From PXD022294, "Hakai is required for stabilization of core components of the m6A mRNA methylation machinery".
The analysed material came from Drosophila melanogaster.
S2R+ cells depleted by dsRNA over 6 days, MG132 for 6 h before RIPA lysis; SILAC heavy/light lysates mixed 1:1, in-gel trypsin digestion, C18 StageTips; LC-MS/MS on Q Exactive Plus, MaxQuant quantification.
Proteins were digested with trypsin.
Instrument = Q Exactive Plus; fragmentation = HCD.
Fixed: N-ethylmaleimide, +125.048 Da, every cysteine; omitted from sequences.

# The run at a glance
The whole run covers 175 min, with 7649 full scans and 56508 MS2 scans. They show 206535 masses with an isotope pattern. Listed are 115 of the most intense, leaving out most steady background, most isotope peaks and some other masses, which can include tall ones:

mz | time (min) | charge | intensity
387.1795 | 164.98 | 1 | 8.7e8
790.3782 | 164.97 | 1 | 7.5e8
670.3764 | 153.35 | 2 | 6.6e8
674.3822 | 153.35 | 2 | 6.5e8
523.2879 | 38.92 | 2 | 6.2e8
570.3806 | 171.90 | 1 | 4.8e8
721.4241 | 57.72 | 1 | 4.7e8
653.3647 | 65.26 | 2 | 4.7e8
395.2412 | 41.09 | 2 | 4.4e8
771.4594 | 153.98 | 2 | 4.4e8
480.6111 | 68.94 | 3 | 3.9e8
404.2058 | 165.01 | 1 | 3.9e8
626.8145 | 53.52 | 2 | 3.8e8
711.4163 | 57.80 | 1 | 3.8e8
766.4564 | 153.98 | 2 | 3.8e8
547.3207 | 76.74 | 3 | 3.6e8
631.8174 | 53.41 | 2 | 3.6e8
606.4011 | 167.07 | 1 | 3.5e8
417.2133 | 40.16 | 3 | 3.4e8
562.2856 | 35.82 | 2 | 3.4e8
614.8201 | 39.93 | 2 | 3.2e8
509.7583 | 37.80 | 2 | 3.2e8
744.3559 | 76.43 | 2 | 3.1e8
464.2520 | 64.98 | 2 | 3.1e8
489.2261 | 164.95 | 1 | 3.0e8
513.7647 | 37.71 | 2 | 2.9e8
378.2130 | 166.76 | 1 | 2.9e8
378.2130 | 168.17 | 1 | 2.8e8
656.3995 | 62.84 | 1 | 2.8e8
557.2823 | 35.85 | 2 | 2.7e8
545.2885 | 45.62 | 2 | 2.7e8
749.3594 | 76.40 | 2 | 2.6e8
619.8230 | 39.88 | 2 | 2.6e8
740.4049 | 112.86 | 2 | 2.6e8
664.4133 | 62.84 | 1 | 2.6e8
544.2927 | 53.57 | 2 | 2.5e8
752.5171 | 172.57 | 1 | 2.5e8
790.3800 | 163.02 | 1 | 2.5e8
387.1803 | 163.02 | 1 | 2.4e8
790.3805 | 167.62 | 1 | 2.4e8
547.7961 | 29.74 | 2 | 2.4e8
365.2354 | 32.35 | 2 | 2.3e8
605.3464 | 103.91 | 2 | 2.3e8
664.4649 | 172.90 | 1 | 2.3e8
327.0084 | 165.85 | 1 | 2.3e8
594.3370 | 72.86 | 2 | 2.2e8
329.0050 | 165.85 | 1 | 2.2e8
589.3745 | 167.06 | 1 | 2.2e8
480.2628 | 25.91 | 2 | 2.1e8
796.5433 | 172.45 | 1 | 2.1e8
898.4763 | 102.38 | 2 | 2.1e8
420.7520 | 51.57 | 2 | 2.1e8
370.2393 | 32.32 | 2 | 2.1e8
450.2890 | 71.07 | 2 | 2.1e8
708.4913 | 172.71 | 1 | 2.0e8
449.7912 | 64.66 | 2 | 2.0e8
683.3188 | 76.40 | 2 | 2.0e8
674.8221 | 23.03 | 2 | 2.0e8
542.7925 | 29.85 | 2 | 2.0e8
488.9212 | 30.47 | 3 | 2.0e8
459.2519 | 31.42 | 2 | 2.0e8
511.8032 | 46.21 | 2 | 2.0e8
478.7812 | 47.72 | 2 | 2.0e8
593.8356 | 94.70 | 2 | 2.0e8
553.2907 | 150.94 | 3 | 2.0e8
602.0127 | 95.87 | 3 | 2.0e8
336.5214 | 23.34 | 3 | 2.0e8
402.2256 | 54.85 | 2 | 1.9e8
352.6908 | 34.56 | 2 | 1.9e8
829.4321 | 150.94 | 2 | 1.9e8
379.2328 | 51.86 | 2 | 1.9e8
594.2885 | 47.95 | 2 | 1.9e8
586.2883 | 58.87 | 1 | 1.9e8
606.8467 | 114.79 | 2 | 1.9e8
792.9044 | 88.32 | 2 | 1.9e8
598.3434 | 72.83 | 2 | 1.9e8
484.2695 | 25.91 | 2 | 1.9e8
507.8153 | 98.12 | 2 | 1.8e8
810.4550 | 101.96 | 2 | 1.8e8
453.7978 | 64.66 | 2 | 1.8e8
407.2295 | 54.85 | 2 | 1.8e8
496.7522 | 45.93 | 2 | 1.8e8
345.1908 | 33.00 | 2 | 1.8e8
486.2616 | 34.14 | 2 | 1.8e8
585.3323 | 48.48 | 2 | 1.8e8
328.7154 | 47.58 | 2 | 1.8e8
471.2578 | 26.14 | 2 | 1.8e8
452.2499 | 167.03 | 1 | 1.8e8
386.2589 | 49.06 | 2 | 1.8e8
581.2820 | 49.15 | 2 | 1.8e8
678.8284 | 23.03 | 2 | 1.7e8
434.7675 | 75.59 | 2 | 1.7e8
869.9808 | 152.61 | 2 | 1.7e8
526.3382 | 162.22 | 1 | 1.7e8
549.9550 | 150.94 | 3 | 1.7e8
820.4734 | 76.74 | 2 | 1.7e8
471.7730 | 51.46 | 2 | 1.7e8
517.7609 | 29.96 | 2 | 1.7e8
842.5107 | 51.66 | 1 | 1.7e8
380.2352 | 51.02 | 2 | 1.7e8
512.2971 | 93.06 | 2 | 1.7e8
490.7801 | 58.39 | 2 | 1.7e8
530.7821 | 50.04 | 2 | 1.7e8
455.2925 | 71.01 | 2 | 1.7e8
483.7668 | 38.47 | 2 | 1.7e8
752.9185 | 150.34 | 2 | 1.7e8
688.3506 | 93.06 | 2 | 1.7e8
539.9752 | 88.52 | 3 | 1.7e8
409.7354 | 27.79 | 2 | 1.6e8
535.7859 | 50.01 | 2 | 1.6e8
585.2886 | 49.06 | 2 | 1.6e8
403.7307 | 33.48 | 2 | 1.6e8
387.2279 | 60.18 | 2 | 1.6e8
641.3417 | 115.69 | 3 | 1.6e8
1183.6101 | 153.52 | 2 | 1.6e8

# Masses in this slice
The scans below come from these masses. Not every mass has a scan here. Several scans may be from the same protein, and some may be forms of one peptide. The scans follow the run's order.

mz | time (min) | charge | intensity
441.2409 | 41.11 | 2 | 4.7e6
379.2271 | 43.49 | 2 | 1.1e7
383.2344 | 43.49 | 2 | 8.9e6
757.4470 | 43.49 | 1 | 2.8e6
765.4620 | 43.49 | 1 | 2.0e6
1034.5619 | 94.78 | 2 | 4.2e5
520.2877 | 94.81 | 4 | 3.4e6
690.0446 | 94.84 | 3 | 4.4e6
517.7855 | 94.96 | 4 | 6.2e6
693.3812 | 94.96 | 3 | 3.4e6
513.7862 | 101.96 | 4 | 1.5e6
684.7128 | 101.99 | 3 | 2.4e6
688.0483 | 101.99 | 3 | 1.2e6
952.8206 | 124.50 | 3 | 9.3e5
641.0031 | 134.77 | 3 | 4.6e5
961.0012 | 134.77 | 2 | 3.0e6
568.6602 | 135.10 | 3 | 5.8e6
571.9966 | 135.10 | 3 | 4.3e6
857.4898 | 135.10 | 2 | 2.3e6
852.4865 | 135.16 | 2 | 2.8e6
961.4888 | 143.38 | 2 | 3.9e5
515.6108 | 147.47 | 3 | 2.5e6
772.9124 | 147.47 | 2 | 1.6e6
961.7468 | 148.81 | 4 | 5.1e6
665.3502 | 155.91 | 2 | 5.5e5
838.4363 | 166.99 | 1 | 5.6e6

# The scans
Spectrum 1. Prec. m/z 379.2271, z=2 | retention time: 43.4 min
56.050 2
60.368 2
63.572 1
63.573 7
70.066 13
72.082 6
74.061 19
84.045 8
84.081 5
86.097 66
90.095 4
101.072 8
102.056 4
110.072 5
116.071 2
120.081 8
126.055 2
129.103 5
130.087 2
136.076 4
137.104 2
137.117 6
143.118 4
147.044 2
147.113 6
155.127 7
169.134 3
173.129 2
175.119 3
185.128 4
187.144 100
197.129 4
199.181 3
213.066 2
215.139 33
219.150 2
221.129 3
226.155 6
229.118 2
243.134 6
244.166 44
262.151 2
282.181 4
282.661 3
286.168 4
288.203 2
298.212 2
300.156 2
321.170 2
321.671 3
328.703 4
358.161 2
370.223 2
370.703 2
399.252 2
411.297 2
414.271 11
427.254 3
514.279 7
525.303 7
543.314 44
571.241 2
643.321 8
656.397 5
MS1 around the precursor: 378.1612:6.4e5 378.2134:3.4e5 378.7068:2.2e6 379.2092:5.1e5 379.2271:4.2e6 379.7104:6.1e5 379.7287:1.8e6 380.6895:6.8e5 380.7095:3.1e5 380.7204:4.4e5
Assigned peaks: y1 (147.113), y2 (244.166), y4 (414.271), y5 (543.314), y6 (656.397), y6 2+ (328.703), b2 (215.139), y1-H2O (129.103), y1-NH3 (130.087), y2-H2O (226.155), y5-H2O (525.303), b2-H2O (197.129), a1 (74.061), a2 (187.144), parent-H2O 2+ (370.223), internal LE (243.134), internal LEG (300.156), imm(P) (70.066), imm(E-H2O) (84.045), imm(K-NH3) (84.081), imm(L/I) (86.097), imm(E) (102.056)
Match: TLEGLPK (confidence 99%)
Protein: RE07815p (Ugt317A1, Q9W228)

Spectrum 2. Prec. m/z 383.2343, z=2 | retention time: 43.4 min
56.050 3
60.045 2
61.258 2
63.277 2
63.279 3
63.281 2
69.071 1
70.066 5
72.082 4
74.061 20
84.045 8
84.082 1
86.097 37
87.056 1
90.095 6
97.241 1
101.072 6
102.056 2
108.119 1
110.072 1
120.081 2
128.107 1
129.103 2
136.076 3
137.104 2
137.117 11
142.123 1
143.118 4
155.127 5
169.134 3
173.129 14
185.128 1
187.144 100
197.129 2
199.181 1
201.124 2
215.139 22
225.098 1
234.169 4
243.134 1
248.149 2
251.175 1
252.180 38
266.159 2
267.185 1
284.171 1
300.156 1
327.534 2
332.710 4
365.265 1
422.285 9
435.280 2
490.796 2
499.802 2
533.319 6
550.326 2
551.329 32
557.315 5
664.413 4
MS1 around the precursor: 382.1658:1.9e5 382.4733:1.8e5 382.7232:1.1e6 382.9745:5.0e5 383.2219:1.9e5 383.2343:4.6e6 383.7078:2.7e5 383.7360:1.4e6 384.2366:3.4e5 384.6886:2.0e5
Compared with scan 1, the neutral mass is about 8.01 Da heavier. Recurring here: scan 1's b2. Shifted by that mass: scan 1's y1 to 155.127, y2 to 252.180, y4 to 422.285, y5 to 551.329, y6 to 664.413.
Assigned peaks: y1 (155.127), y2 (252.180), y3 (365.265), y4 (422.285), y5 (551.329), y6 (664.413), y6 2+ (332.710), b2 (215.139), y1-H2O (137.117), y2-H2O (234.169), y5-H2O (533.319), b2-H2O (197.129), a1 (74.061), a2 (187.144), internal LE (243.134), internal LEG (300.156), imm(P) (70.066), imm(E-H2O) (84.045), imm(L/I) (86.097), imm(E) (102.056)
Match: TLEGLPK[Label:13C(6)15N(2)] (confidence 99%)
Protein: RE07815p (Ugt317A1, Q9W228)

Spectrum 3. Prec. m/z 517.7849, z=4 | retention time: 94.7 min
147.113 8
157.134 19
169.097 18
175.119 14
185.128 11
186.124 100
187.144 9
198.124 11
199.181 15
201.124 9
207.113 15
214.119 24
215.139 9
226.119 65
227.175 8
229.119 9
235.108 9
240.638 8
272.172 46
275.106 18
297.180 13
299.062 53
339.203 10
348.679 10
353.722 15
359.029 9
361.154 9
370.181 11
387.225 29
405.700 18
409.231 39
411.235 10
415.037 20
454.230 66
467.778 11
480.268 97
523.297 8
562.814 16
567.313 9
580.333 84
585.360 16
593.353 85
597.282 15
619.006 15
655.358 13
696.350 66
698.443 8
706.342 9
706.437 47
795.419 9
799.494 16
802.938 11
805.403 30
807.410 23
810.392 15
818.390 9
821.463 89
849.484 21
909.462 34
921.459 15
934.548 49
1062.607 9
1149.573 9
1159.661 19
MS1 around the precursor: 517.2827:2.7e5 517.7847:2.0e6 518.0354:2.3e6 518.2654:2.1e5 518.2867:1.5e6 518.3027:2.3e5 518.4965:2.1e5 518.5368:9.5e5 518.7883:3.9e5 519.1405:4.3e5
Assigned peaks: y1 (175.119), y2 (272.172), y3 (409.231), y4 (480.268), y4 2+ (240.638), y5 (593.353), y5 2+ (297.180), y6 (706.437), y6 2+ (353.722), y7 (821.463), y7 2+ (411.235), y8 (934.548), y8 2+ (467.778), y9 (1062.607), y10 (1159.661), y10 2+ (580.333), y10 3+ (387.225), y16 3+ (619.006), b2 (214.119), b3 (361.154), b6 2+ (370.181), b7 (810.392), b7 2+ (405.700), b8 (909.462), y9-NH3 2+ (523.297), a2 (186.124), internal LA-CO (157.134), internal LA (185.128), internal PQ-CO (198.124), internal IL-CO (199.181), internal ID-CO (201.124), internal PQ (226.119), internal IL (227.175), internal ID (229.119), internal PQI (339.203), internal PQID (454.230), internal PQIDI (567.313)
Match: NVM[Oxidation]IQHAVPQIDILAHPR (confidence 99%)
Protein: RE07815p (Ugt317A1, Q9W228)

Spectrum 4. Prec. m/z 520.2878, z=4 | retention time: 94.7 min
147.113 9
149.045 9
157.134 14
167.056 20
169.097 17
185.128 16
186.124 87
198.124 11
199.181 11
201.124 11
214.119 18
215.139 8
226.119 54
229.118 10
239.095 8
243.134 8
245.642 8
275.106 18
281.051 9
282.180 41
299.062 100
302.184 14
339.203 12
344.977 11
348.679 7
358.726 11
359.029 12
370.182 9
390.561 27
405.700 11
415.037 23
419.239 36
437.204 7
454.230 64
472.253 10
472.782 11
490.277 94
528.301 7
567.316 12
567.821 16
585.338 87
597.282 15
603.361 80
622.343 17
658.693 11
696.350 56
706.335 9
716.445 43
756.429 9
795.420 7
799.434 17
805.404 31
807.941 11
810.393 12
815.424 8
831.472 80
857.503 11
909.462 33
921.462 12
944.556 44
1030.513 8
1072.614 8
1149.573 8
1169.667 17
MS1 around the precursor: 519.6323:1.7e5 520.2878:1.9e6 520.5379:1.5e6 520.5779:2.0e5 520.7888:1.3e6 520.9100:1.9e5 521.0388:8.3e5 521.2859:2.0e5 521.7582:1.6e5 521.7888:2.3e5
Against scan 3, this peptide measures about 10.01 Da heavier. Shared peaks include scan 3's b2, b6 2+, b7, b7 2+ and b8. Shifted by that mass, divided by the ion's charge: that scan's y1 to 185.128, y2 to 282.180, y3 to 419.239, y4 to 490.277, y4 2+ to 245.642.
Assigned peaks: y1 (185.128), y2 (282.180), y3 (419.239), y4 (490.277), y4 2+ (245.642), y5 (603.361), y5 2+ (302.184), y6 (716.445), y6 2+ (358.726), y7 (831.472), y8 (944.556), y8 2+ (472.782), y9 (1072.614), y10 (1169.667), y10 2+ (585.338), y10 3+ (390.561), y16 3+ (622.343), b2 (214.119), b6 2+ (370.182), b7 (810.393), b7 2+ (405.700), b8 (909.462), y9-NH3 2+ (528.301), a2 (186.124), internal PQ-CO (198.124), internal ID-CO (201.124), internal PQ (226.119), internal ID (229.118), internal PQI (339.203), internal PQID (454.230), internal PQIDI (567.316)
Match: NVM[Oxidation]IQHAVPQIDILAHPR[Label:13C(6)15N(4)] (confidence 98%)
Protein: RE07815p (Ugt317A1, Q9W228)

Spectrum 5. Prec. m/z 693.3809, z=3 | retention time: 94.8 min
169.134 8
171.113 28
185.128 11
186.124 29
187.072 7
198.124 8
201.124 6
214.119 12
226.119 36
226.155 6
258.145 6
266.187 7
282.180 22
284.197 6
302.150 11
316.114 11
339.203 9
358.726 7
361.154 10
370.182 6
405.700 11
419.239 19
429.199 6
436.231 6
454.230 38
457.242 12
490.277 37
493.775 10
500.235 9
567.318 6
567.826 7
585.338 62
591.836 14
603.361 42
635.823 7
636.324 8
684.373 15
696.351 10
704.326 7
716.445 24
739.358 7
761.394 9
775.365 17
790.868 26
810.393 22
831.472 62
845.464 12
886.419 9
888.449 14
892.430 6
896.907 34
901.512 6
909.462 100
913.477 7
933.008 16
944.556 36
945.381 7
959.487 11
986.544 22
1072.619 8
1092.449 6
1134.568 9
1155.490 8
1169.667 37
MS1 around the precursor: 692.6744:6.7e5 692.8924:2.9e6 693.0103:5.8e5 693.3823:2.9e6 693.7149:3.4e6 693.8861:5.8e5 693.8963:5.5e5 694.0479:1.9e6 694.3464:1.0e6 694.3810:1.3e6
The same neutral mass as scan 4, at another charge and at about the same time. Recurring here: that scan's y5, y6, y6 2+, y7, y8, y9, y10 and y10 2+.
Assigned peaks: y1 (185.128), y2 (282.180), y3 (419.239), y4 (490.277), y5 (603.361), y6 (716.445), y6 2+ (358.726), y7 (831.472), y8 (944.556), y9 (1072.619), y10 (1169.667), y10 2+ (585.338), y16 2+ (933.008), b2 (214.119), b3 (361.154), b6 (739.358), b6 2+ (370.182), b7 (810.393), b7 2+ (405.700), b8 (909.462), b10 (1134.568), b8-CH4SO (845.464), b8-NH3 (892.430), a2 (186.124), internal AV (171.113), internal PQ-CO (198.124), internal PQ (226.119), internal PQI (339.203), internal QHAV (436.231), internal PQID (454.230), internal PQIDI (567.318)
Match: NVM[Oxidation]IQHAVPQIDILAHPR[Label:13C(6)15N(4)] (confidence 99%)
Protein: RE07815p (Ugt317A1, Q9W228)

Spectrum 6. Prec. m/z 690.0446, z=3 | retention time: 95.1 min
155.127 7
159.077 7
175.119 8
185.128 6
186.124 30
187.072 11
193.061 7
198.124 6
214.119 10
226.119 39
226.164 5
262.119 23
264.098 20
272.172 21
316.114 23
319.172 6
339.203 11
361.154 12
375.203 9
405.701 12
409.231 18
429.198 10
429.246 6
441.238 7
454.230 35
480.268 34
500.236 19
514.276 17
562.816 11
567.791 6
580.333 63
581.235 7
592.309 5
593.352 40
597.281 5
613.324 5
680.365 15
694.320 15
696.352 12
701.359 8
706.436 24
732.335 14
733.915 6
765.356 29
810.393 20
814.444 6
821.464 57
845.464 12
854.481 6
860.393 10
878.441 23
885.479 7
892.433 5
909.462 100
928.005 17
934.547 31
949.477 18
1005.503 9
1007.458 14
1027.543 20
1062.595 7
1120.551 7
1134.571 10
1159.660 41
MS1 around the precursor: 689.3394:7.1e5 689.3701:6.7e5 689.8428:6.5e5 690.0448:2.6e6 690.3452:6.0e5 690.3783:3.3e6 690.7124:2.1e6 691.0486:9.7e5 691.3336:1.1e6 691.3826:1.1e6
Same neutral mass as scan 3, at another charge and at about the same time. Shared peaks include that scan's y3, y4, y5, y6, y7, y8, y10 and y10 2+.
Assigned peaks: y1 (175.119), y2 (272.172), y3 (409.231), y4 (480.268), y5 (593.352), y6 (706.436), y7 (821.464), y8 (934.547), y10 (1159.660), y10 2+ (580.333), y13 2+ (733.915), y15 2+ (854.481), y16 2+ (928.005), b2 (214.119), b3 (361.154), b7 (810.393), b7 2+ (405.701), b8 (909.462), b10 (1134.571), b10 2+ (567.791), b8-CH4SO (845.464), b8-NH3 (892.433), a2 (186.124), internal LA (185.128), internal PQ-CO (198.124), internal PQ (226.119), internal PQI (339.203), internal PQID (454.230)
Match: NVM[Oxidation]IQHAVPQIDILAHPR (confidence 99%)
Protein: RE07815p (Ugt317A1, Q9W228)
Likely also present: DAELAIALM[Oxidation]DGSR/2 at m/z 689.34, with b2 (187.072), b3 (316.114), y3 (319.172), b4 (429.198), b5 (500.236), y5 (581.235), b6 (613.324), y6 (694.320), y7 (765.356), y8 (878.441), y9 (949.477)

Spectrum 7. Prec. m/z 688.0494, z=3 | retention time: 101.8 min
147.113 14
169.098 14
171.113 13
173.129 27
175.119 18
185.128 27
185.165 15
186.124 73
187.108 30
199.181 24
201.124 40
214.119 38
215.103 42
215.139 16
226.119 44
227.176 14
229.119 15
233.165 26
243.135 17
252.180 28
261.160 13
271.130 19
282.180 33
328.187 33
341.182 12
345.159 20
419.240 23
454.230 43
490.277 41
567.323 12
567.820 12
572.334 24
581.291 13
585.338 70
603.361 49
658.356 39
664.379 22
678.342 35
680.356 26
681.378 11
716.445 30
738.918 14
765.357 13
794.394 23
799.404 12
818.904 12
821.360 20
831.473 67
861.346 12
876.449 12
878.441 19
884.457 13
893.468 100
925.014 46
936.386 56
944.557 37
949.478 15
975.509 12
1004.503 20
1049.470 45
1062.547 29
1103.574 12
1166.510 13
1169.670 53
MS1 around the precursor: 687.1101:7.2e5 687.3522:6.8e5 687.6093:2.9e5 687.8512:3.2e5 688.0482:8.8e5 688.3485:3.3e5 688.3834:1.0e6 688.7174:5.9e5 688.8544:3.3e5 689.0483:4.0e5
Against scan 5, the neutral mass is about 15.99 Da lighter. Shared peaks include scan 5's y3, y4, y5, y6, y7, y8, y10 and y10 2+. Shifted by that mass, divided by the ion's charge: that scan's b3 to 345.159, b7 to 794.394, b8 to 893.468, y16 2+ to 925.014.
Assigned peaks: y1 (185.128), y2 (282.180), y3 (419.240), y4 (490.277), y5 (603.361), y6 (716.445), y7 (831.473), y8 (944.557), y10 (1169.670), y10 2+ (585.338), y13 2+ (738.918), y16 2+ (925.014), b2 (214.119), b3 (345.159), b7 (794.394), b8 (893.468), b8-NH3 (876.449), a2 (186.124), internal AV (171.113), internal IL-CO (199.181), internal ID-CO (201.124), internal PQ (226.119), internal IL (227.176), internal ID (229.119), internal PQID (454.230)
Match: NVMIQHAVPQIDILAHPR[Label:13C(6)15N(4)] (confidence 99%)
Protein: RE07815p (Ugt317A1, Q9W228)

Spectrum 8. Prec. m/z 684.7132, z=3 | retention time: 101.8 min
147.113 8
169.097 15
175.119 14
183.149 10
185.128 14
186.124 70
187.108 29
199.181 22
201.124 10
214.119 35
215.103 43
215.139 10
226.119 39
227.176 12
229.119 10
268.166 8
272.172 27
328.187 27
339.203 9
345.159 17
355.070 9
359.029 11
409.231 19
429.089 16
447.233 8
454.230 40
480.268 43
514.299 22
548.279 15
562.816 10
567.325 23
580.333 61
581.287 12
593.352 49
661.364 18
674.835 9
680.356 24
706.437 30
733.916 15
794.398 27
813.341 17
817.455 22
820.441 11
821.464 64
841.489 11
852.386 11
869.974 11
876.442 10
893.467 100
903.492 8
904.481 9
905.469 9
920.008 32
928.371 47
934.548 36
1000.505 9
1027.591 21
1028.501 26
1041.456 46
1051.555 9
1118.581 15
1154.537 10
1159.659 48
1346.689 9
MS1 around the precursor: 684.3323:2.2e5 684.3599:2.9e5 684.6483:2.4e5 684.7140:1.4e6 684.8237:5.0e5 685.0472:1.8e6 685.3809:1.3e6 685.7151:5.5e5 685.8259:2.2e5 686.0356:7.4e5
Relative to scan 7, the neutral mass is about 10.01 Da lighter. The peaks in common include that scan's b2, b3, b7 and b8. Moved by the same mass: that scan's y1 to 175.119, y2 to 272.172, y3 to 409.231, y4 to 480.268, y5 to 593.352.
Assigned peaks: y1 (175.119), y2 (272.172), y3 (409.231), y4 (480.268), y5 (593.352), y6 (706.437), y7 (821.464), y8 (934.548), y10 (1159.659), y10 2+ (580.333), y13 2+ (733.916), y16 2+ (920.008), b2 (214.119), b3 (345.159), b7 (794.398), b8 (893.467), b8 2+ (447.233), b10 (1118.581), b12 (1346.689), b8-NH3 (876.442), a2 (186.124), internal LA (185.128), internal IL-CO (199.181), internal ID-CO (201.124), internal PQ (226.119), internal IL (227.176), internal ID (229.119), internal AVP (268.166), internal PQI (339.203), internal PQID (454.230)
Match: NVMIQHAVPQIDILAHPR (confidence 99%)
Protein: RE07815p (Ugt317A1, Q9W228)

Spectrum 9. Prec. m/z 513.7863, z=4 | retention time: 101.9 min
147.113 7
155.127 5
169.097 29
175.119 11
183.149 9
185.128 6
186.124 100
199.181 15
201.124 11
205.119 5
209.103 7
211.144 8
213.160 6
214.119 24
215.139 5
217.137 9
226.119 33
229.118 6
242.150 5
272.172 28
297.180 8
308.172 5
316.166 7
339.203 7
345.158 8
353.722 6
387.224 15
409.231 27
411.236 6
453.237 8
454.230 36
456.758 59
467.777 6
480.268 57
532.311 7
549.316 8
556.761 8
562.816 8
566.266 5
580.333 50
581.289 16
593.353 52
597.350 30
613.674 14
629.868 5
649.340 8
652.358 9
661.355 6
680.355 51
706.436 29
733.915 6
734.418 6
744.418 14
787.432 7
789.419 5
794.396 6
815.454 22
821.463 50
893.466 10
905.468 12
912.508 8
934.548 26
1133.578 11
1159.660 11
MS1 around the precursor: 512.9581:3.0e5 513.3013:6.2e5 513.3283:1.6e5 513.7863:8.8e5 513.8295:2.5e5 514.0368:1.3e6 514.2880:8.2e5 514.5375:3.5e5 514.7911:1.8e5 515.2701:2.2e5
Same neutral mass as scan 8, in a different charge state and at about the same time. The peaks in common include that scan's y4, y5, y6, y7, y8, y10, y10 2+ and y13 2+.
Assigned peaks: y1 (175.119), y2 (272.172), y3 (409.231), y3 2+ (205.119), y4 (480.268), y5 (593.353), y5 2+ (297.180), y6 (706.436), y6 2+ (353.722), y7 (821.463), y7 2+ (411.236), y8 (934.548), y8 2+ (467.777), y10 (1159.660), y10 2+ (580.333), y10 3+ (387.224), y11 2+ (629.868), y13 2+ (733.915), y16 3+ (613.674), b2 (214.119), b3 (345.158), b7 (794.396), b8 (893.466), a2 (186.124), internal LA (185.128), internal ID-CO (201.124), internal HA (209.103), internal PQ (226.119), internal ID (229.118), internal IQ (242.150), internal HAV (308.172), internal PQI (339.203), internal PQID (454.230), y13 2+ 13C (734.418)
Match: NVMIQHAVPQIDILAHPR (confidence 99%)
Protein: RE07815p (Ugt317A1, Q9W228)

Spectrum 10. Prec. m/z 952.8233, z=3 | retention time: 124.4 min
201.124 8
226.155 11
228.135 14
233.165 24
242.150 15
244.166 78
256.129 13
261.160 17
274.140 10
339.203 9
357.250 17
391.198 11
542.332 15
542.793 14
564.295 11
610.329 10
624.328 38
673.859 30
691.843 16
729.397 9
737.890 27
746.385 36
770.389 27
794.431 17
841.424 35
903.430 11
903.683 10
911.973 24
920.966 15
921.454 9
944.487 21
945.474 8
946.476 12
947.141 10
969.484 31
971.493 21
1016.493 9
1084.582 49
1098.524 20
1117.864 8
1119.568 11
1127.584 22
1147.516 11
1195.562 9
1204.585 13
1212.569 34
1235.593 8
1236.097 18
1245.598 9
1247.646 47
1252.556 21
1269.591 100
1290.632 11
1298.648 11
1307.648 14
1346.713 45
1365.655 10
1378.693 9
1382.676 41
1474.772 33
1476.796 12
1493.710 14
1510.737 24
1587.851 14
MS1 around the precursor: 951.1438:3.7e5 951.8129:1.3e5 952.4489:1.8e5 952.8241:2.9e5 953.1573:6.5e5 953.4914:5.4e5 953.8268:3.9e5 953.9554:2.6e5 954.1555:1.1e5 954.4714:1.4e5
Assigned peaks: y2 (244.166), y3 (357.250), y5 (542.332), y6 (770.389), y7 (841.424), y8 (969.484), y9 (1098.524), y10 (1212.569), y11 (1269.591), y12 (1382.676), y12 2+ (691.843), y13 (1510.737), y23 2+ (1298.648), b2 (261.160), b6 (746.385), b9 (971.493), b10 (1084.582), b10 2+ (542.793), b11 (1247.646), b11 2+ (624.328), b12 (1346.713), b12 2+ (673.859), b13 (1474.772), b13 2+ (737.890), b14 (1587.851), b14 2+ (794.431), b17 2+ (944.487), y2-H2O (226.155), y11-NH3 (1252.556), y12-NH3 (1365.655), y13-NH3 (1493.710), a2 (233.165), parent-NH3 3+ (947.141), internal VQ (228.135), internal QL (242.150), internal QLP (339.203), internal YVQ (391.198)
Match: FLEEARPGAIYVQLGNEQACGQLPK (confidence 99%)
Protein: RE07815p (Ugt317A1, Q9W228)

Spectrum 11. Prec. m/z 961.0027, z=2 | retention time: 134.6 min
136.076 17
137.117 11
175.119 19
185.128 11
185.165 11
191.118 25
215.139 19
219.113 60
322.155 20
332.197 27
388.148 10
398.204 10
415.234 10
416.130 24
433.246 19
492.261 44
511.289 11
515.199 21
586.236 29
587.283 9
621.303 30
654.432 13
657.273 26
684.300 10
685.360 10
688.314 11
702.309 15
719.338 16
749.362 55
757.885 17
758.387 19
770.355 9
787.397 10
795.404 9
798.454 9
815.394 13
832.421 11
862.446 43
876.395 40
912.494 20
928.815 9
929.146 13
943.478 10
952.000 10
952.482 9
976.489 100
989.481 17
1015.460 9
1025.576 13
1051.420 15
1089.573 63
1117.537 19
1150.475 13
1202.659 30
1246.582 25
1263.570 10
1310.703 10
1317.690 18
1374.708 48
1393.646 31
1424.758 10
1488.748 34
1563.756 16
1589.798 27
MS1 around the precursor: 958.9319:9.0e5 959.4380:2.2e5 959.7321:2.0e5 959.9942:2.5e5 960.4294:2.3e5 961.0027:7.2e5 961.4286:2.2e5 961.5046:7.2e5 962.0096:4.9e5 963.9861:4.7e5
Assigned peaks: y1 (175.119), y2 (322.155), y4 (492.261), y5 (621.303), y6 (749.362), y7 (862.446), y8 (976.489), y9 (1089.573), y10 (1202.659), y11 (1317.690), y12 (1374.708), y13 (1488.748), y14 (1589.798), y14 2+ (795.404), b2 (219.113), b3 (332.197), b4 (433.246), b7 (719.338), b8 (832.421), y6-CH4SO (685.360), y7-CH4SO (798.454), y8-CH4SO (912.494), y9-CH4SO (1025.576), y12-CH4SO (1310.703), y13-CH4SO (1424.758), b4-H2O (415.234), b6-NH3 (587.283), b7-NH3 (702.309), b8-NH3 (815.394), a2 (191.118), parent-H2O 2+ (952.000), parent-NH3 2+ (952.482), internal LT (215.139), internal TNGD (388.148)
Match: AFLTNGDLLNLQEGIM[Oxidation]R (confidence 99%)
Protein: RE07815p (Ugt317A1, Q9W228)

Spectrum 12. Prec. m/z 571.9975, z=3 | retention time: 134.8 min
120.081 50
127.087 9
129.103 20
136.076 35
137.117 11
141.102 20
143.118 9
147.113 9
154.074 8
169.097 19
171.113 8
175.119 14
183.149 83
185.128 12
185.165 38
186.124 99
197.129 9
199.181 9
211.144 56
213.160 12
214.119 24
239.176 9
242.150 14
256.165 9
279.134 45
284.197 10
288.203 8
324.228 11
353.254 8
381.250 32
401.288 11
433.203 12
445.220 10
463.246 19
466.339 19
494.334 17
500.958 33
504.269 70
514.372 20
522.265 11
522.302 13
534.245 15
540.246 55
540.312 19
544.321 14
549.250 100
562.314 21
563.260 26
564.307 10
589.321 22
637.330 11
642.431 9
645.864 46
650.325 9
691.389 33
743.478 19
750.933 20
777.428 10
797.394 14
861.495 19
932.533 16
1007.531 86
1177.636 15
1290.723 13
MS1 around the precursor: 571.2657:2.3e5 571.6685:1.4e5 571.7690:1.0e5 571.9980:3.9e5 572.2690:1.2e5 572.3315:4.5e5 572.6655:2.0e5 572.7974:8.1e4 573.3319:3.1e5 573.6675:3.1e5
Assigned peaks: y1 (185.128), y2 (256.165), y4 (522.265), y5 (650.325), y6 (797.394), y8 (1007.531), y8 2+ (504.269), y10 (1177.636), y10 2+ (589.321), y11 (1290.723), y11 2+ (645.864), y13 2+ (750.933), y13 3+ (500.958), b2 (214.119), a2 (186.124), internal ILG (284.197), internal PIL (324.228), internal PILG (381.250), internal PILGL (494.334), imm(F) (120.081)
Match: NVPILGLPLFQHEAR[Label:13C(6)15N(4)] (confidence 99%)
Protein: RE07815p (Ugt317A1, Q9W228)

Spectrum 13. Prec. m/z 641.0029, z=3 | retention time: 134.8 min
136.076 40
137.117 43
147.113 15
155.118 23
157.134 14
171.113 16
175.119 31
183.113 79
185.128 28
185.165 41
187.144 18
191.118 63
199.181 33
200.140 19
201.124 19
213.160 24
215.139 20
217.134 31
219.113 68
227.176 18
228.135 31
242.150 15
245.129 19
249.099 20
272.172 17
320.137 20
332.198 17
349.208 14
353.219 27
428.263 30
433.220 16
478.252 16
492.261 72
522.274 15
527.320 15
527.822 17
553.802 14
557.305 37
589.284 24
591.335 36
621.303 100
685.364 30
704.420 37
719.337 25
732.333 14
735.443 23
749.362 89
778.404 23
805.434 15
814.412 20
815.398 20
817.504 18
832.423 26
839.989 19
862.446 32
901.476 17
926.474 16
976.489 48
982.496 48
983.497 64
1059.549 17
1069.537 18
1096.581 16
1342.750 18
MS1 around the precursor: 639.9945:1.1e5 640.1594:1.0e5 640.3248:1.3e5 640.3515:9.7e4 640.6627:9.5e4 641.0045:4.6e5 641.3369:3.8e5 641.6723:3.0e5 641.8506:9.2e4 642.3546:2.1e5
The same neutral mass as scan 11, at another charge and at about the same time. The peaks in common include that scan's b7, b8, y1, y4, y5, y6, y7 and y8.
Assigned peaks: y1 (175.119), y4 (492.261), y5 (621.303), y6 (749.362), y7 (862.446), y8 (976.489), b2 (219.113), b3 (332.198), b7 (719.337), b8 (832.423), b10 (1059.549), y4-CH4SO (428.263), y5-CH4SO (557.305), y6-CH4SO (685.364), y6-NH3 (732.333), b8-H2O (814.412), b8-NH3 (815.398), a2 (191.118)
Match: AFLTNGDLLNLQEGIM[Oxidation]R (confidence 99%)
Protein: RE07815p (Ugt317A1, Q9W228)

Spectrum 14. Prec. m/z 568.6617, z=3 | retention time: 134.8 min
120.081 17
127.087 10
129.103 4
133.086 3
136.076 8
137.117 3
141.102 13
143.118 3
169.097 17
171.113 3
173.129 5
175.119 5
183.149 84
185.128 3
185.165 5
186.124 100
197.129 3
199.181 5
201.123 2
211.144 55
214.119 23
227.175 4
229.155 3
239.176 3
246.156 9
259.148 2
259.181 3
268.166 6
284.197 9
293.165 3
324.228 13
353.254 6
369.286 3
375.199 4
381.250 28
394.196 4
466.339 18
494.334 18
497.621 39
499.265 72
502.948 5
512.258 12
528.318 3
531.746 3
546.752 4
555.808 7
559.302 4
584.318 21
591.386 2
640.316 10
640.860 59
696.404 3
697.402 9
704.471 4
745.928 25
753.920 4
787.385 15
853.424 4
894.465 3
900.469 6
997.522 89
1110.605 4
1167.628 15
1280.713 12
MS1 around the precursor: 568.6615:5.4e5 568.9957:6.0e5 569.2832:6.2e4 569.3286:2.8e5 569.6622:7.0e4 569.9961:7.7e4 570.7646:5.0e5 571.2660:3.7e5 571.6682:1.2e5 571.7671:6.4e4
Compared with scan 12, this peptide measures about 10.01 Da lighter. Recurring here: that scan's b2. Shifted by that mass: scan 12's y1 to 175.119, y2 to 246.156, y4 to 512.258, y5 to 640.316, y6 to 787.385.
Assigned peaks: y1 (175.119), y2 (246.156), y3 (375.199), y4 (512.258), y5 (640.316), y6 (787.385), y6 2+ (394.196), y7 (900.469), y8 (997.522), y8 2+ (499.265), y9 (1110.605), y9 2+ (555.808), y10 (1167.628), y10 2+ (584.318), y11 (1280.713), y11 2+ (640.860), y12 2+ (697.402), y13 2+ (745.928), y13 3+ (497.621), b2 (214.119), a2 (186.124), internal LG-CO (143.118), internal LG (171.113), internal PI-CO (183.149), internal VP (197.129), internal IL-CO (199.181), internal PI (211.144), internal IL (227.175), internal GLP (268.166), internal ILG (284.197), internal PIL (324.228), internal PILG (381.250), internal PILGL (494.334), internal PILGLP (591.386), imm(F) (120.081)
Match: NVPILGLPLFQHEAR (confidence 99%)
Protein: RE07815p (Ugt317A1, Q9W228)

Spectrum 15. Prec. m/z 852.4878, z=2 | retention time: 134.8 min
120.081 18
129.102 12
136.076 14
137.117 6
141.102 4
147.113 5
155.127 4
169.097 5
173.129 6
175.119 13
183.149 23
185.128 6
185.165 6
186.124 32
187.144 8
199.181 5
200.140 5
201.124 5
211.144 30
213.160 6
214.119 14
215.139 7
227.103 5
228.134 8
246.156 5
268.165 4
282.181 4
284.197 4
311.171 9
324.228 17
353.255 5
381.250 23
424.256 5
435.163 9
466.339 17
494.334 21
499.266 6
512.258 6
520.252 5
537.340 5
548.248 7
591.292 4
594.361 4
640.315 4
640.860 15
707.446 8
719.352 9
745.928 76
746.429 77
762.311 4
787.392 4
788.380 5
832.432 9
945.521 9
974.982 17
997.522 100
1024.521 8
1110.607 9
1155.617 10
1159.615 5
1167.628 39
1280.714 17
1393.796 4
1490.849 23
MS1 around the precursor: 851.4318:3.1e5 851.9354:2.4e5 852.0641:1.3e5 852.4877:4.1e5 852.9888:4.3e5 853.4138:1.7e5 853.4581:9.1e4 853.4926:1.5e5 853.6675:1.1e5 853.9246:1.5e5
The same neutral mass as scan 14, at another charge and at about the same time. Recurring here: scan 14's y6, y8, y8 2+, y9, y10, y11, y11 2+ and y13 2+.
Assigned peaks: y1 (175.119), y2 (246.156), y4 (512.258), y5 (640.315), y6 (787.392), y8 (997.522), y8 2+ (499.266), y9 (1110.607), y10 (1167.628), y11 (1280.714), y11 2+ (640.860), y12 (1393.796), y13 (1490.849), y13 2+ (745.928), b2 (214.119), b3 (311.171), b4 (424.256), b5 (537.340), b6 (594.361), b7 (707.446), a2 (186.124), internal PI-CO (183.149), internal PI (211.144), internal GLP (268.165), internal ILG (284.197), internal PIL (324.228), internal PILG (381.250), internal PILGL (494.334), imm(F) (120.081), y13 2+ 13C (746.429)
Match: NVPILGLPLFQHEAR (confidence 99%)
Protein: RE07815p (Ugt317A1, Q9W228)

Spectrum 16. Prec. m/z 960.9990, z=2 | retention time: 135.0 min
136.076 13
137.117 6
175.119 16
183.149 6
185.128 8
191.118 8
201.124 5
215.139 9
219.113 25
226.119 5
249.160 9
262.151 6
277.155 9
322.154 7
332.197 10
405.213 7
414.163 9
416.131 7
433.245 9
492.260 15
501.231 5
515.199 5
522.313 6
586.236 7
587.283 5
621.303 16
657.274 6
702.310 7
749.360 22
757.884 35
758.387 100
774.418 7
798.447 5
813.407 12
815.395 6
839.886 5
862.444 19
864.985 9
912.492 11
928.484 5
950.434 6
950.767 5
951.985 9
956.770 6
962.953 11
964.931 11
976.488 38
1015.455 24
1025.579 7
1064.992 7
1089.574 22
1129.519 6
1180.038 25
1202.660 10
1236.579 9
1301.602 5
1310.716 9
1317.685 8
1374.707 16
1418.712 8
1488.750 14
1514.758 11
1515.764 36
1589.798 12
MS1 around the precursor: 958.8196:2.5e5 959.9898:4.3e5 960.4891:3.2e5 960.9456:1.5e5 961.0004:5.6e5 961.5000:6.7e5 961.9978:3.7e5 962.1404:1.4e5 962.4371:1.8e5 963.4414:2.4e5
The same neutral mass as scan 13, in a different charge state and at about the same time. Recurring here: scan 13's b2, b3, y1, y4, y5, y6, y7 and y8.
Assigned peaks: y1 (175.119), y2 (322.154), y4 (492.260), y5 (621.303), y6 (749.360), y7 (862.444), y8 (976.488), y9 (1089.574), y10 (1202.660), y11 (1317.685), y12 (1374.707), y13 (1488.750), y14 (1589.798), b2 (219.113), b3 (332.197), b4 (433.245), y7-CH4SO (798.447), y8-CH4SO (912.492), y9-CH4SO (1025.579), y12-CH4SO (1310.716), b6-NH3 (587.283), b7-NH3 (702.310), b8-NH3 (815.395), b9-NH3 (928.484), a2 (191.118), parent-H2O 2+ (951.985)
Match: AFLTNGDLLNLQEGIM[Oxidation]R (confidence 99%)
Protein: RE07815p (Ugt317A1, Q9W228)

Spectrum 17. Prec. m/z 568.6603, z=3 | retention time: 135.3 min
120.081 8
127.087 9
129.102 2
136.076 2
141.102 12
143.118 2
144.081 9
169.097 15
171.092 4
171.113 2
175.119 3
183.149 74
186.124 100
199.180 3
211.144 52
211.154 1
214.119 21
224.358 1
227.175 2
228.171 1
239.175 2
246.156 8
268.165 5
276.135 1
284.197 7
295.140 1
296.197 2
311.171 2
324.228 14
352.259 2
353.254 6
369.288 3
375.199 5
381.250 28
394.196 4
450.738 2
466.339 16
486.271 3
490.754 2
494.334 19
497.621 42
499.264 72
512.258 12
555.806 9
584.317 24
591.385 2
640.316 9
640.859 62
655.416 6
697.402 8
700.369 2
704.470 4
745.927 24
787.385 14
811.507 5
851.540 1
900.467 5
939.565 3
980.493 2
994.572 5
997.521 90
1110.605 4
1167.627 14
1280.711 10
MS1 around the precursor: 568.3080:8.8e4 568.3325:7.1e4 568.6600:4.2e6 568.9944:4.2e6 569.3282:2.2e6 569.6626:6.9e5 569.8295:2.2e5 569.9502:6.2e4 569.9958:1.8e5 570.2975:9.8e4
The same neutral mass as scan 15, in a different charge state and at about the same time. The peaks in common include that scan's y6, y8, y8 2+, y9, y10, y11, y11 2+ and y13 2+.
Assigned peaks: y1 (175.119), y2 (246.156), y3 (375.199), y4 (512.258), y5 (640.316), y6 (787.385), y6 2+ (394.196), y7 (900.467), y7 2+ (450.738), y8 (997.521), y8 2+ (499.264), y9 (1110.605), y9 2+ (555.806), y10 (1167.627), y10 2+ (584.317), y11 (1280.711), y11 2+ (640.859), y12 2+ (697.402), y13 2+ (745.927), y13 3+ (497.621), b2 (214.119), b3 (311.171), y8-NH3 (980.493), y8-NH3 2+ (490.754), a2 (186.124), internal LG-CO (143.118), internal LG (171.113), internal PI-CO (183.149), internal IL-CO (199.180), internal PI (211.144), internal IL (227.175), internal GLP (268.165), internal FQ (276.135), internal ILG (284.197), internal PIL (324.228), internal PILG (381.250), internal PLFQ (486.271), internal PILGL (494.334), internal PILGLP (591.385), imm(F) (120.081)
Match: NVPILGLPLFQHEAR (confidence 99%)
Protein: RE07815p (Ugt317A1, Q9W228)

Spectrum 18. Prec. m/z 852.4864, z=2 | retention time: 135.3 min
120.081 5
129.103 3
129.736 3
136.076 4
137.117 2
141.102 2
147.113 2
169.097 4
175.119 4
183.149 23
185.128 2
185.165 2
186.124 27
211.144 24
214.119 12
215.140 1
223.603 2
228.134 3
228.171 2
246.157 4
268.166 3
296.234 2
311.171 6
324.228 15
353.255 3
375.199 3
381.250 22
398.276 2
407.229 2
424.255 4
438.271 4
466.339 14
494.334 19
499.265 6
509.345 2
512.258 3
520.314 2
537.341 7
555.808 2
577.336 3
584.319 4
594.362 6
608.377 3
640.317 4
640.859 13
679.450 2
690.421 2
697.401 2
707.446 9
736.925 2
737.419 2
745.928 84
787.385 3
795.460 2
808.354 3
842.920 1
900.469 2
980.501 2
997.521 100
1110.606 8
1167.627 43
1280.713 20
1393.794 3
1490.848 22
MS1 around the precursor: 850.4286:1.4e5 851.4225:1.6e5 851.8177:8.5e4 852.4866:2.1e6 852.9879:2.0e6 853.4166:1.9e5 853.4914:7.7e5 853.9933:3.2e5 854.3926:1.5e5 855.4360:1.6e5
Same neutral mass as scan 17, at another charge and at about the same time. The peaks in common include scan 17's y9, y9 2+, y10, y10 2+, y11, y11 2+, y12 2+ and y13 2+.
Assigned peaks: y1 (175.119), y2 (246.157), y3 (375.199), y4 (512.258), y5 (640.317), y6 (787.385), y7 (900.469), y8 (997.521), y8 2+ (499.265), y9 (1110.606), y9 2+ (555.808), y10 (1167.627), y10 2+ (584.319), y11 (1280.713), y11 2+ (640.859), y12 (1393.794), y12 2+ (697.401), y13 (1490.848), y13 2+ (745.928), y14 2+ (795.460), b2 (214.119), b3 (311.171), b4 (424.255), b5 (537.341), b6 (594.362), b7 (707.446), y8-NH3 (980.501), y13-H2O 2+ (736.925), y13-NH3 2+ (737.419), b4-NH3 (407.229), b5-NH3 (520.314), b6-NH3 (577.336), b7-NH3 (690.421), a2 (186.124), a5 (509.345), a7 (679.450), internal PI-CO (183.149), internal PI (211.144), internal GLP (268.166), internal PIL (324.228), internal PILG (381.250), internal PILGL (494.334), imm(F) (120.081)
Match: NVPILGLPLFQHEAR (confidence 99%)
Protein: RE07815p (Ugt317A1, Q9W228)

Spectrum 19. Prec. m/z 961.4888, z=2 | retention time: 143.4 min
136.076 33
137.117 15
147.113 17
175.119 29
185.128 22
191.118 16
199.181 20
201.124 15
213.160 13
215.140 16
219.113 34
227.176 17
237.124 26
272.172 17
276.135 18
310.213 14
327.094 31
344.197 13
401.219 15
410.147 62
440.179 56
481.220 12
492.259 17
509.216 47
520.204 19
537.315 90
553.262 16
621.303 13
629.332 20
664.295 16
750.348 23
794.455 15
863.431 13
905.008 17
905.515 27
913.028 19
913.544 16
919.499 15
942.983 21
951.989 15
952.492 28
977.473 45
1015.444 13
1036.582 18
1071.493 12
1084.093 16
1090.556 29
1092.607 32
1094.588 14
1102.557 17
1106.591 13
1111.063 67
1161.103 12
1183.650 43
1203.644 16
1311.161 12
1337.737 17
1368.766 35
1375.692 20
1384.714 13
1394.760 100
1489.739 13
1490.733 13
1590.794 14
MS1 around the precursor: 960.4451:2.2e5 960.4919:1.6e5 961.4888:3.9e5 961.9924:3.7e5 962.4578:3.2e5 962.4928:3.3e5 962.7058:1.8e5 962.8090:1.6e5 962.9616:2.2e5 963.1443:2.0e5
Relative to scan 11, this peptide measures about 0.97 Da heavier. The peaks in common include that scan's b2, y1, y4 and y5. Moved by the same mass: that scan's y6 to 750.348, y7 to 863.431, y8 to 977.473, y9 to 1090.556, y10 to 1203.644.
Assigned peaks: y1 (175.119), y4 (492.259), y5 (621.303), y6 (750.348), y7 (863.431), y8 (977.473), y9 (1090.556), y10 (1203.644), y12 (1375.692), y13 (1489.739), y14 (1590.794), b2 (219.113), a2 (191.118), parent-H2O 2+ (952.492), y13 13C (1490.733)
Match: AFLTNGDLLNLQ[Deamidated]EGIM[Oxidation]R (confidence 99%)
Protein: RE07815p (Ugt317A1, Q9W228)

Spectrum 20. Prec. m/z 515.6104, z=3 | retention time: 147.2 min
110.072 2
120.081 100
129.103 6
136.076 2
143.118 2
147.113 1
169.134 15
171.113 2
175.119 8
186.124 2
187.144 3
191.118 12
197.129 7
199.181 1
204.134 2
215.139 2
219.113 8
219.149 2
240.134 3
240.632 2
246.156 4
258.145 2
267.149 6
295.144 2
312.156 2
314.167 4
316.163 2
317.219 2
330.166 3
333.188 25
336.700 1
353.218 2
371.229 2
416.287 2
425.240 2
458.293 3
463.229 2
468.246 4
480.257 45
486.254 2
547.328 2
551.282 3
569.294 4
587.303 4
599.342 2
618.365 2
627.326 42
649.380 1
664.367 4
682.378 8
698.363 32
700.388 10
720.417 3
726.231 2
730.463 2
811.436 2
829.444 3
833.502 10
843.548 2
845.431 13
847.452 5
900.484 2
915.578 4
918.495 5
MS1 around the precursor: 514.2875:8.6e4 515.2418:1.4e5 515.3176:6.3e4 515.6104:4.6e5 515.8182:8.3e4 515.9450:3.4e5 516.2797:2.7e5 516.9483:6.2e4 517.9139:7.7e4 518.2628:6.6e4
Assigned peaks: y1 (175.119), y2 (246.156), y3 (333.188), y4 (480.257), y4 2+ (240.632), y5 (627.326), y5 2+ (314.167), y6 (698.363), y7 (845.431), b2 (258.145), b3 (371.229), b4 (486.254), b5 (587.303), b6 (700.388), b7 (847.452), b8 (918.495), y3-NH3 (316.163), y4-NH3 (463.229), b2-H2O (240.134), b3-H2O (353.218), b4-H2O (468.246), b5-H2O (569.294), b6-H2O (682.378), b7-H2O (829.444), b8-H2O (900.484), internal TL-CO (187.144), internal FA-CO (191.118), internal TL-H2O (197.129), internal TL (215.139), internal FA (219.113), internal FF-CO (267.149), internal FF (295.144), internal LDT-H2O (312.156), internal LDT (330.166), imm(F) (120.081)
Match: EKLDTLFAFFSAR (confidence 99%)
Protein: RE07815p (Ugt317A1, Q9W228)

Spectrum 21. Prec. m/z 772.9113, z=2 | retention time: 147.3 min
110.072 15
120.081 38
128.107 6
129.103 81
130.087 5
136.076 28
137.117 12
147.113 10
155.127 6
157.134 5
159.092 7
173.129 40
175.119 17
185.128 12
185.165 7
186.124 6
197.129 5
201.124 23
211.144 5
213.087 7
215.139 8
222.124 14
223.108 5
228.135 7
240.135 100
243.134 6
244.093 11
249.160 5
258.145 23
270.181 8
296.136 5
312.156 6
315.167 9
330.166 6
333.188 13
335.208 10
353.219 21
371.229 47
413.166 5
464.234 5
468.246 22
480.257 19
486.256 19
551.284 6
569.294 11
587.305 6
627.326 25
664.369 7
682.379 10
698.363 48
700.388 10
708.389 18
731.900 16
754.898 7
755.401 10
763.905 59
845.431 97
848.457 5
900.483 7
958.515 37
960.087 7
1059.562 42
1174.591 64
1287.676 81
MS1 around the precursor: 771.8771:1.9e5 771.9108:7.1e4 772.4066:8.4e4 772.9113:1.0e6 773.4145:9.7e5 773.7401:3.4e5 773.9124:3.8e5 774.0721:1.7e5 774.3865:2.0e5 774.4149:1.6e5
Same neutral mass as scan 20, in a different charge state and at about the same time. The peaks in common include scan 20's b5, b6, y1, y3, y4, y5, y6 and y7.
Assigned peaks: y1 (175.119), y3 (333.188), y4 (480.257), y5 (627.326), y6 (698.363), y7 (845.431), y8 (958.515), y9 (1059.562), y10 (1174.591), y11 (1287.676), y12 2+ (708.389), b2 (258.145), b3 (371.229), b4 (486.256), b5 (587.305), b6 (700.388), b2-H2O (240.135), b3-H2O (353.219), b4-H2O (468.246), b5-H2O (569.294), b6-H2O (682.379), b8-H2O (900.483), parent-H2O 2+ (763.905), internal TL-H2O (197.129), internal TL (215.139), internal LDT-H2O (312.156), internal LDT (330.166), imm(F) (120.081)
Match: EKLDTLFAFFSAR (confidence 99%)
Protein: RE07815p (Ugt317A1, Q9W228)

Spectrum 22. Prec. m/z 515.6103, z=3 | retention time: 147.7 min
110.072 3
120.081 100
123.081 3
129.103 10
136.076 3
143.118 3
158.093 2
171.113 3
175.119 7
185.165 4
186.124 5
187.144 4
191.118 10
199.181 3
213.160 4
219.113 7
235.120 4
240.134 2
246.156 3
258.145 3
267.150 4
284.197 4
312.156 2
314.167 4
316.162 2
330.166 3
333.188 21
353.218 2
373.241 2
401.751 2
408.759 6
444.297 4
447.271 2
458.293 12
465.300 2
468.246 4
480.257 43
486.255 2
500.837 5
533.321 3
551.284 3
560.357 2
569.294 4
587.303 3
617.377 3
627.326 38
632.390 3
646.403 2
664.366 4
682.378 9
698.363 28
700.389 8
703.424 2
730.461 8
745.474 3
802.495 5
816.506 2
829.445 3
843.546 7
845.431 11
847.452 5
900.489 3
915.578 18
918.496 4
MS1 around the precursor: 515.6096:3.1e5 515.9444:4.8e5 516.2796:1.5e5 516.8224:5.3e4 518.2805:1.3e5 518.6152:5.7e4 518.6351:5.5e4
Same precursor as scan 20 and at about the same time. Recurring here: scan 20's y1, y2, y3, y4, y5, y5 2+, y6 and y7.
Assigned peaks: y1 (175.119), y2 (246.156), y3 (333.188), y4 (480.257), y5 (627.326), y5 2+ (314.167), y6 (698.363), y7 (845.431), b2 (258.145), b4 (486.255), b5 (587.303), b6 (700.389), b7 (847.452), b8 (918.496), y1-NH3 (158.093), y3-NH3 (316.162), b2-H2O (240.134), b3-H2O (353.218), b4-H2O (468.246), b4-NH3 2+ (235.120), b5-H2O (569.294), b6-H2O (682.378), b7-H2O (829.445), b8-H2O (900.489), internal FA-CO (191.118), internal FA (219.113), internal LDT-H2O (312.156), internal LDT (330.166), imm(F) (120.081)
Match: EKLDTLFAFFSAR (confidence 99%)
Protein: RE07815p (Ugt317A1, Q9W228)

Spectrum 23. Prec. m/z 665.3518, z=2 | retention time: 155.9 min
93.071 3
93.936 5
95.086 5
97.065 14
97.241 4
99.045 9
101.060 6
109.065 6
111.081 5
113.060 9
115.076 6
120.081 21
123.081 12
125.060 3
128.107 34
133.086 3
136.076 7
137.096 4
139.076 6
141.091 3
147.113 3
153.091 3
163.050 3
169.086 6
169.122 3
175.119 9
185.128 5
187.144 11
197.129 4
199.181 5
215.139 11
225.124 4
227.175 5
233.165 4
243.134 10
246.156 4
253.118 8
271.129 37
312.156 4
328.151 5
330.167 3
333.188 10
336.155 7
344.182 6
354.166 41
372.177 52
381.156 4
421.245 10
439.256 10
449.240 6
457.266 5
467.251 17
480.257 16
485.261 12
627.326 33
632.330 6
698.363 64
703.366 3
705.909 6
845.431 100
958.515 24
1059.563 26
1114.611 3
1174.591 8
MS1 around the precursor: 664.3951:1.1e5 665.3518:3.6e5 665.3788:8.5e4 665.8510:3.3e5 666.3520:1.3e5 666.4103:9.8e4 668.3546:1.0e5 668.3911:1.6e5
Compared with scan 21, this peptide measures about 215.12 Da lighter. The peaks in common include that scan's y3, y4, y5, y6, y7, y8, y9 and y10. Moved by the same mass: that scan's b4 to 271.129 (b2 here), b5 to 372.177 (b3 here), b6 to 485.261 (b4 here).
Assigned peaks: y1 (175.119), y2 (246.156), y3 (333.188), y4 (480.257), y5 (627.326), y6 (698.363), y7 (845.431), y8 (958.515), y9 (1059.563), y10 (1174.591), b2 (271.129), b3 (372.177), b4 (485.261), b5 (632.330), b6 (703.366), b2-H2O (253.118), b3-H2O (354.166), b4-H2O (467.251), a1 (128.107), a2 (243.134), a3 (344.182), a4 (457.266), internal TL-CO (187.144), internal TL-H2O (197.129), internal TL (215.139), internal DTL-H2O (312.156), internal DTL (330.167), imm(F) (120.081)
Match: [Acetyl]-LDTLFAFFSAR (confidence 85%)
Protein: RE07815p (Ugt317A1, Q9W228)

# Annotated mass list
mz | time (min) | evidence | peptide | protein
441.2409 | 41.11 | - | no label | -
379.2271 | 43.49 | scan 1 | TLEGLPK | Ugt317A1
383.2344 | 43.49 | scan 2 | TLEGLPK[Label:13C(6)15N(2)] | Ugt317A1
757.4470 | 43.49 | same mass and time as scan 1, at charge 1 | TLEGLPK | Ugt317A1
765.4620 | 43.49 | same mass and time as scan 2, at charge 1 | TLEGLPK[Label:13C(6)15N(2)] | Ugt317A1
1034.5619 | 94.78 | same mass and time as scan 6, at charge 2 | NVM[Oxidation]IQHAVPQIDILAHPR | Ugt317A1
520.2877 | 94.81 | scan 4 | NVM[Oxidation]IQHAVPQIDILAHPR[Label:13C(6)15N(4)] | Ugt317A1
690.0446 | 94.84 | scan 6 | NVM[Oxidation]IQHAVPQIDILAHPR | Ugt317A1
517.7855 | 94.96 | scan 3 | NVM[Oxidation]IQHAVPQIDILAHPR | Ugt317A1
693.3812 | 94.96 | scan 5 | NVM[Oxidation]IQHAVPQIDILAHPR[Label:13C(6)15N(4)] | Ugt317A1
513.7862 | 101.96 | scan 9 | NVMIQHAVPQIDILAHPR | Ugt317A1
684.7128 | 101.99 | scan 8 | NVMIQHAVPQIDILAHPR | Ugt317A1
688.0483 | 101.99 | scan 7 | NVMIQHAVPQIDILAHPR[Label:13C(6)15N(4)] | Ugt317A1
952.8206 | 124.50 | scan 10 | FLEEARPGAIYVQLGNEQACGQLPK | Ugt317A1
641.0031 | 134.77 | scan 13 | AFLTNGDLLNLQEGIM[Oxidation]R | Ugt317A1
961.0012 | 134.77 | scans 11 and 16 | AFLTNGDLLNLQEGIM[Oxidation]R | Ugt317A1
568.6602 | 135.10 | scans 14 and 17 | NVPILGLPLFQHEAR | Ugt317A1
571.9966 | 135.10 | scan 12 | NVPILGLPLFQHEAR[Label:13C(6)15N(4)] | Ugt317A1
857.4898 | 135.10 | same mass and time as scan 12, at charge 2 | NVPILGLPLFQHEAR[Label:13C(6)15N(4)] | Ugt317A1
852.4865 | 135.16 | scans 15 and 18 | NVPILGLPLFQHEAR | Ugt317A1
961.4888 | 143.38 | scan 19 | AFLTNGDLLNLQ[Deamidated]EGIM[Oxidation]R | Ugt317A1
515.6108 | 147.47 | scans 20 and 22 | EKLDTLFAFFSAR | Ugt317A1
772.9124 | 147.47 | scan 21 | EKLDTLFAFFSAR | Ugt317A1
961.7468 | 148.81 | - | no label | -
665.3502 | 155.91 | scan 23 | [Acetyl]-LDTLFAFFSAR | Ugt317A1
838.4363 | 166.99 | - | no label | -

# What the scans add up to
- Scans 1, 2, 3, 4, 5, 6, 7, 8, 9, 10, 11, 12, 13, 14, 15, 16, 17, 18, 19, 20, 21, 22 and 23: 7 peptides of RE07815p (Ugt317A1, Q9W228). These scans cover residues 291-328, 341-365 and 368-399 of its 529 residues.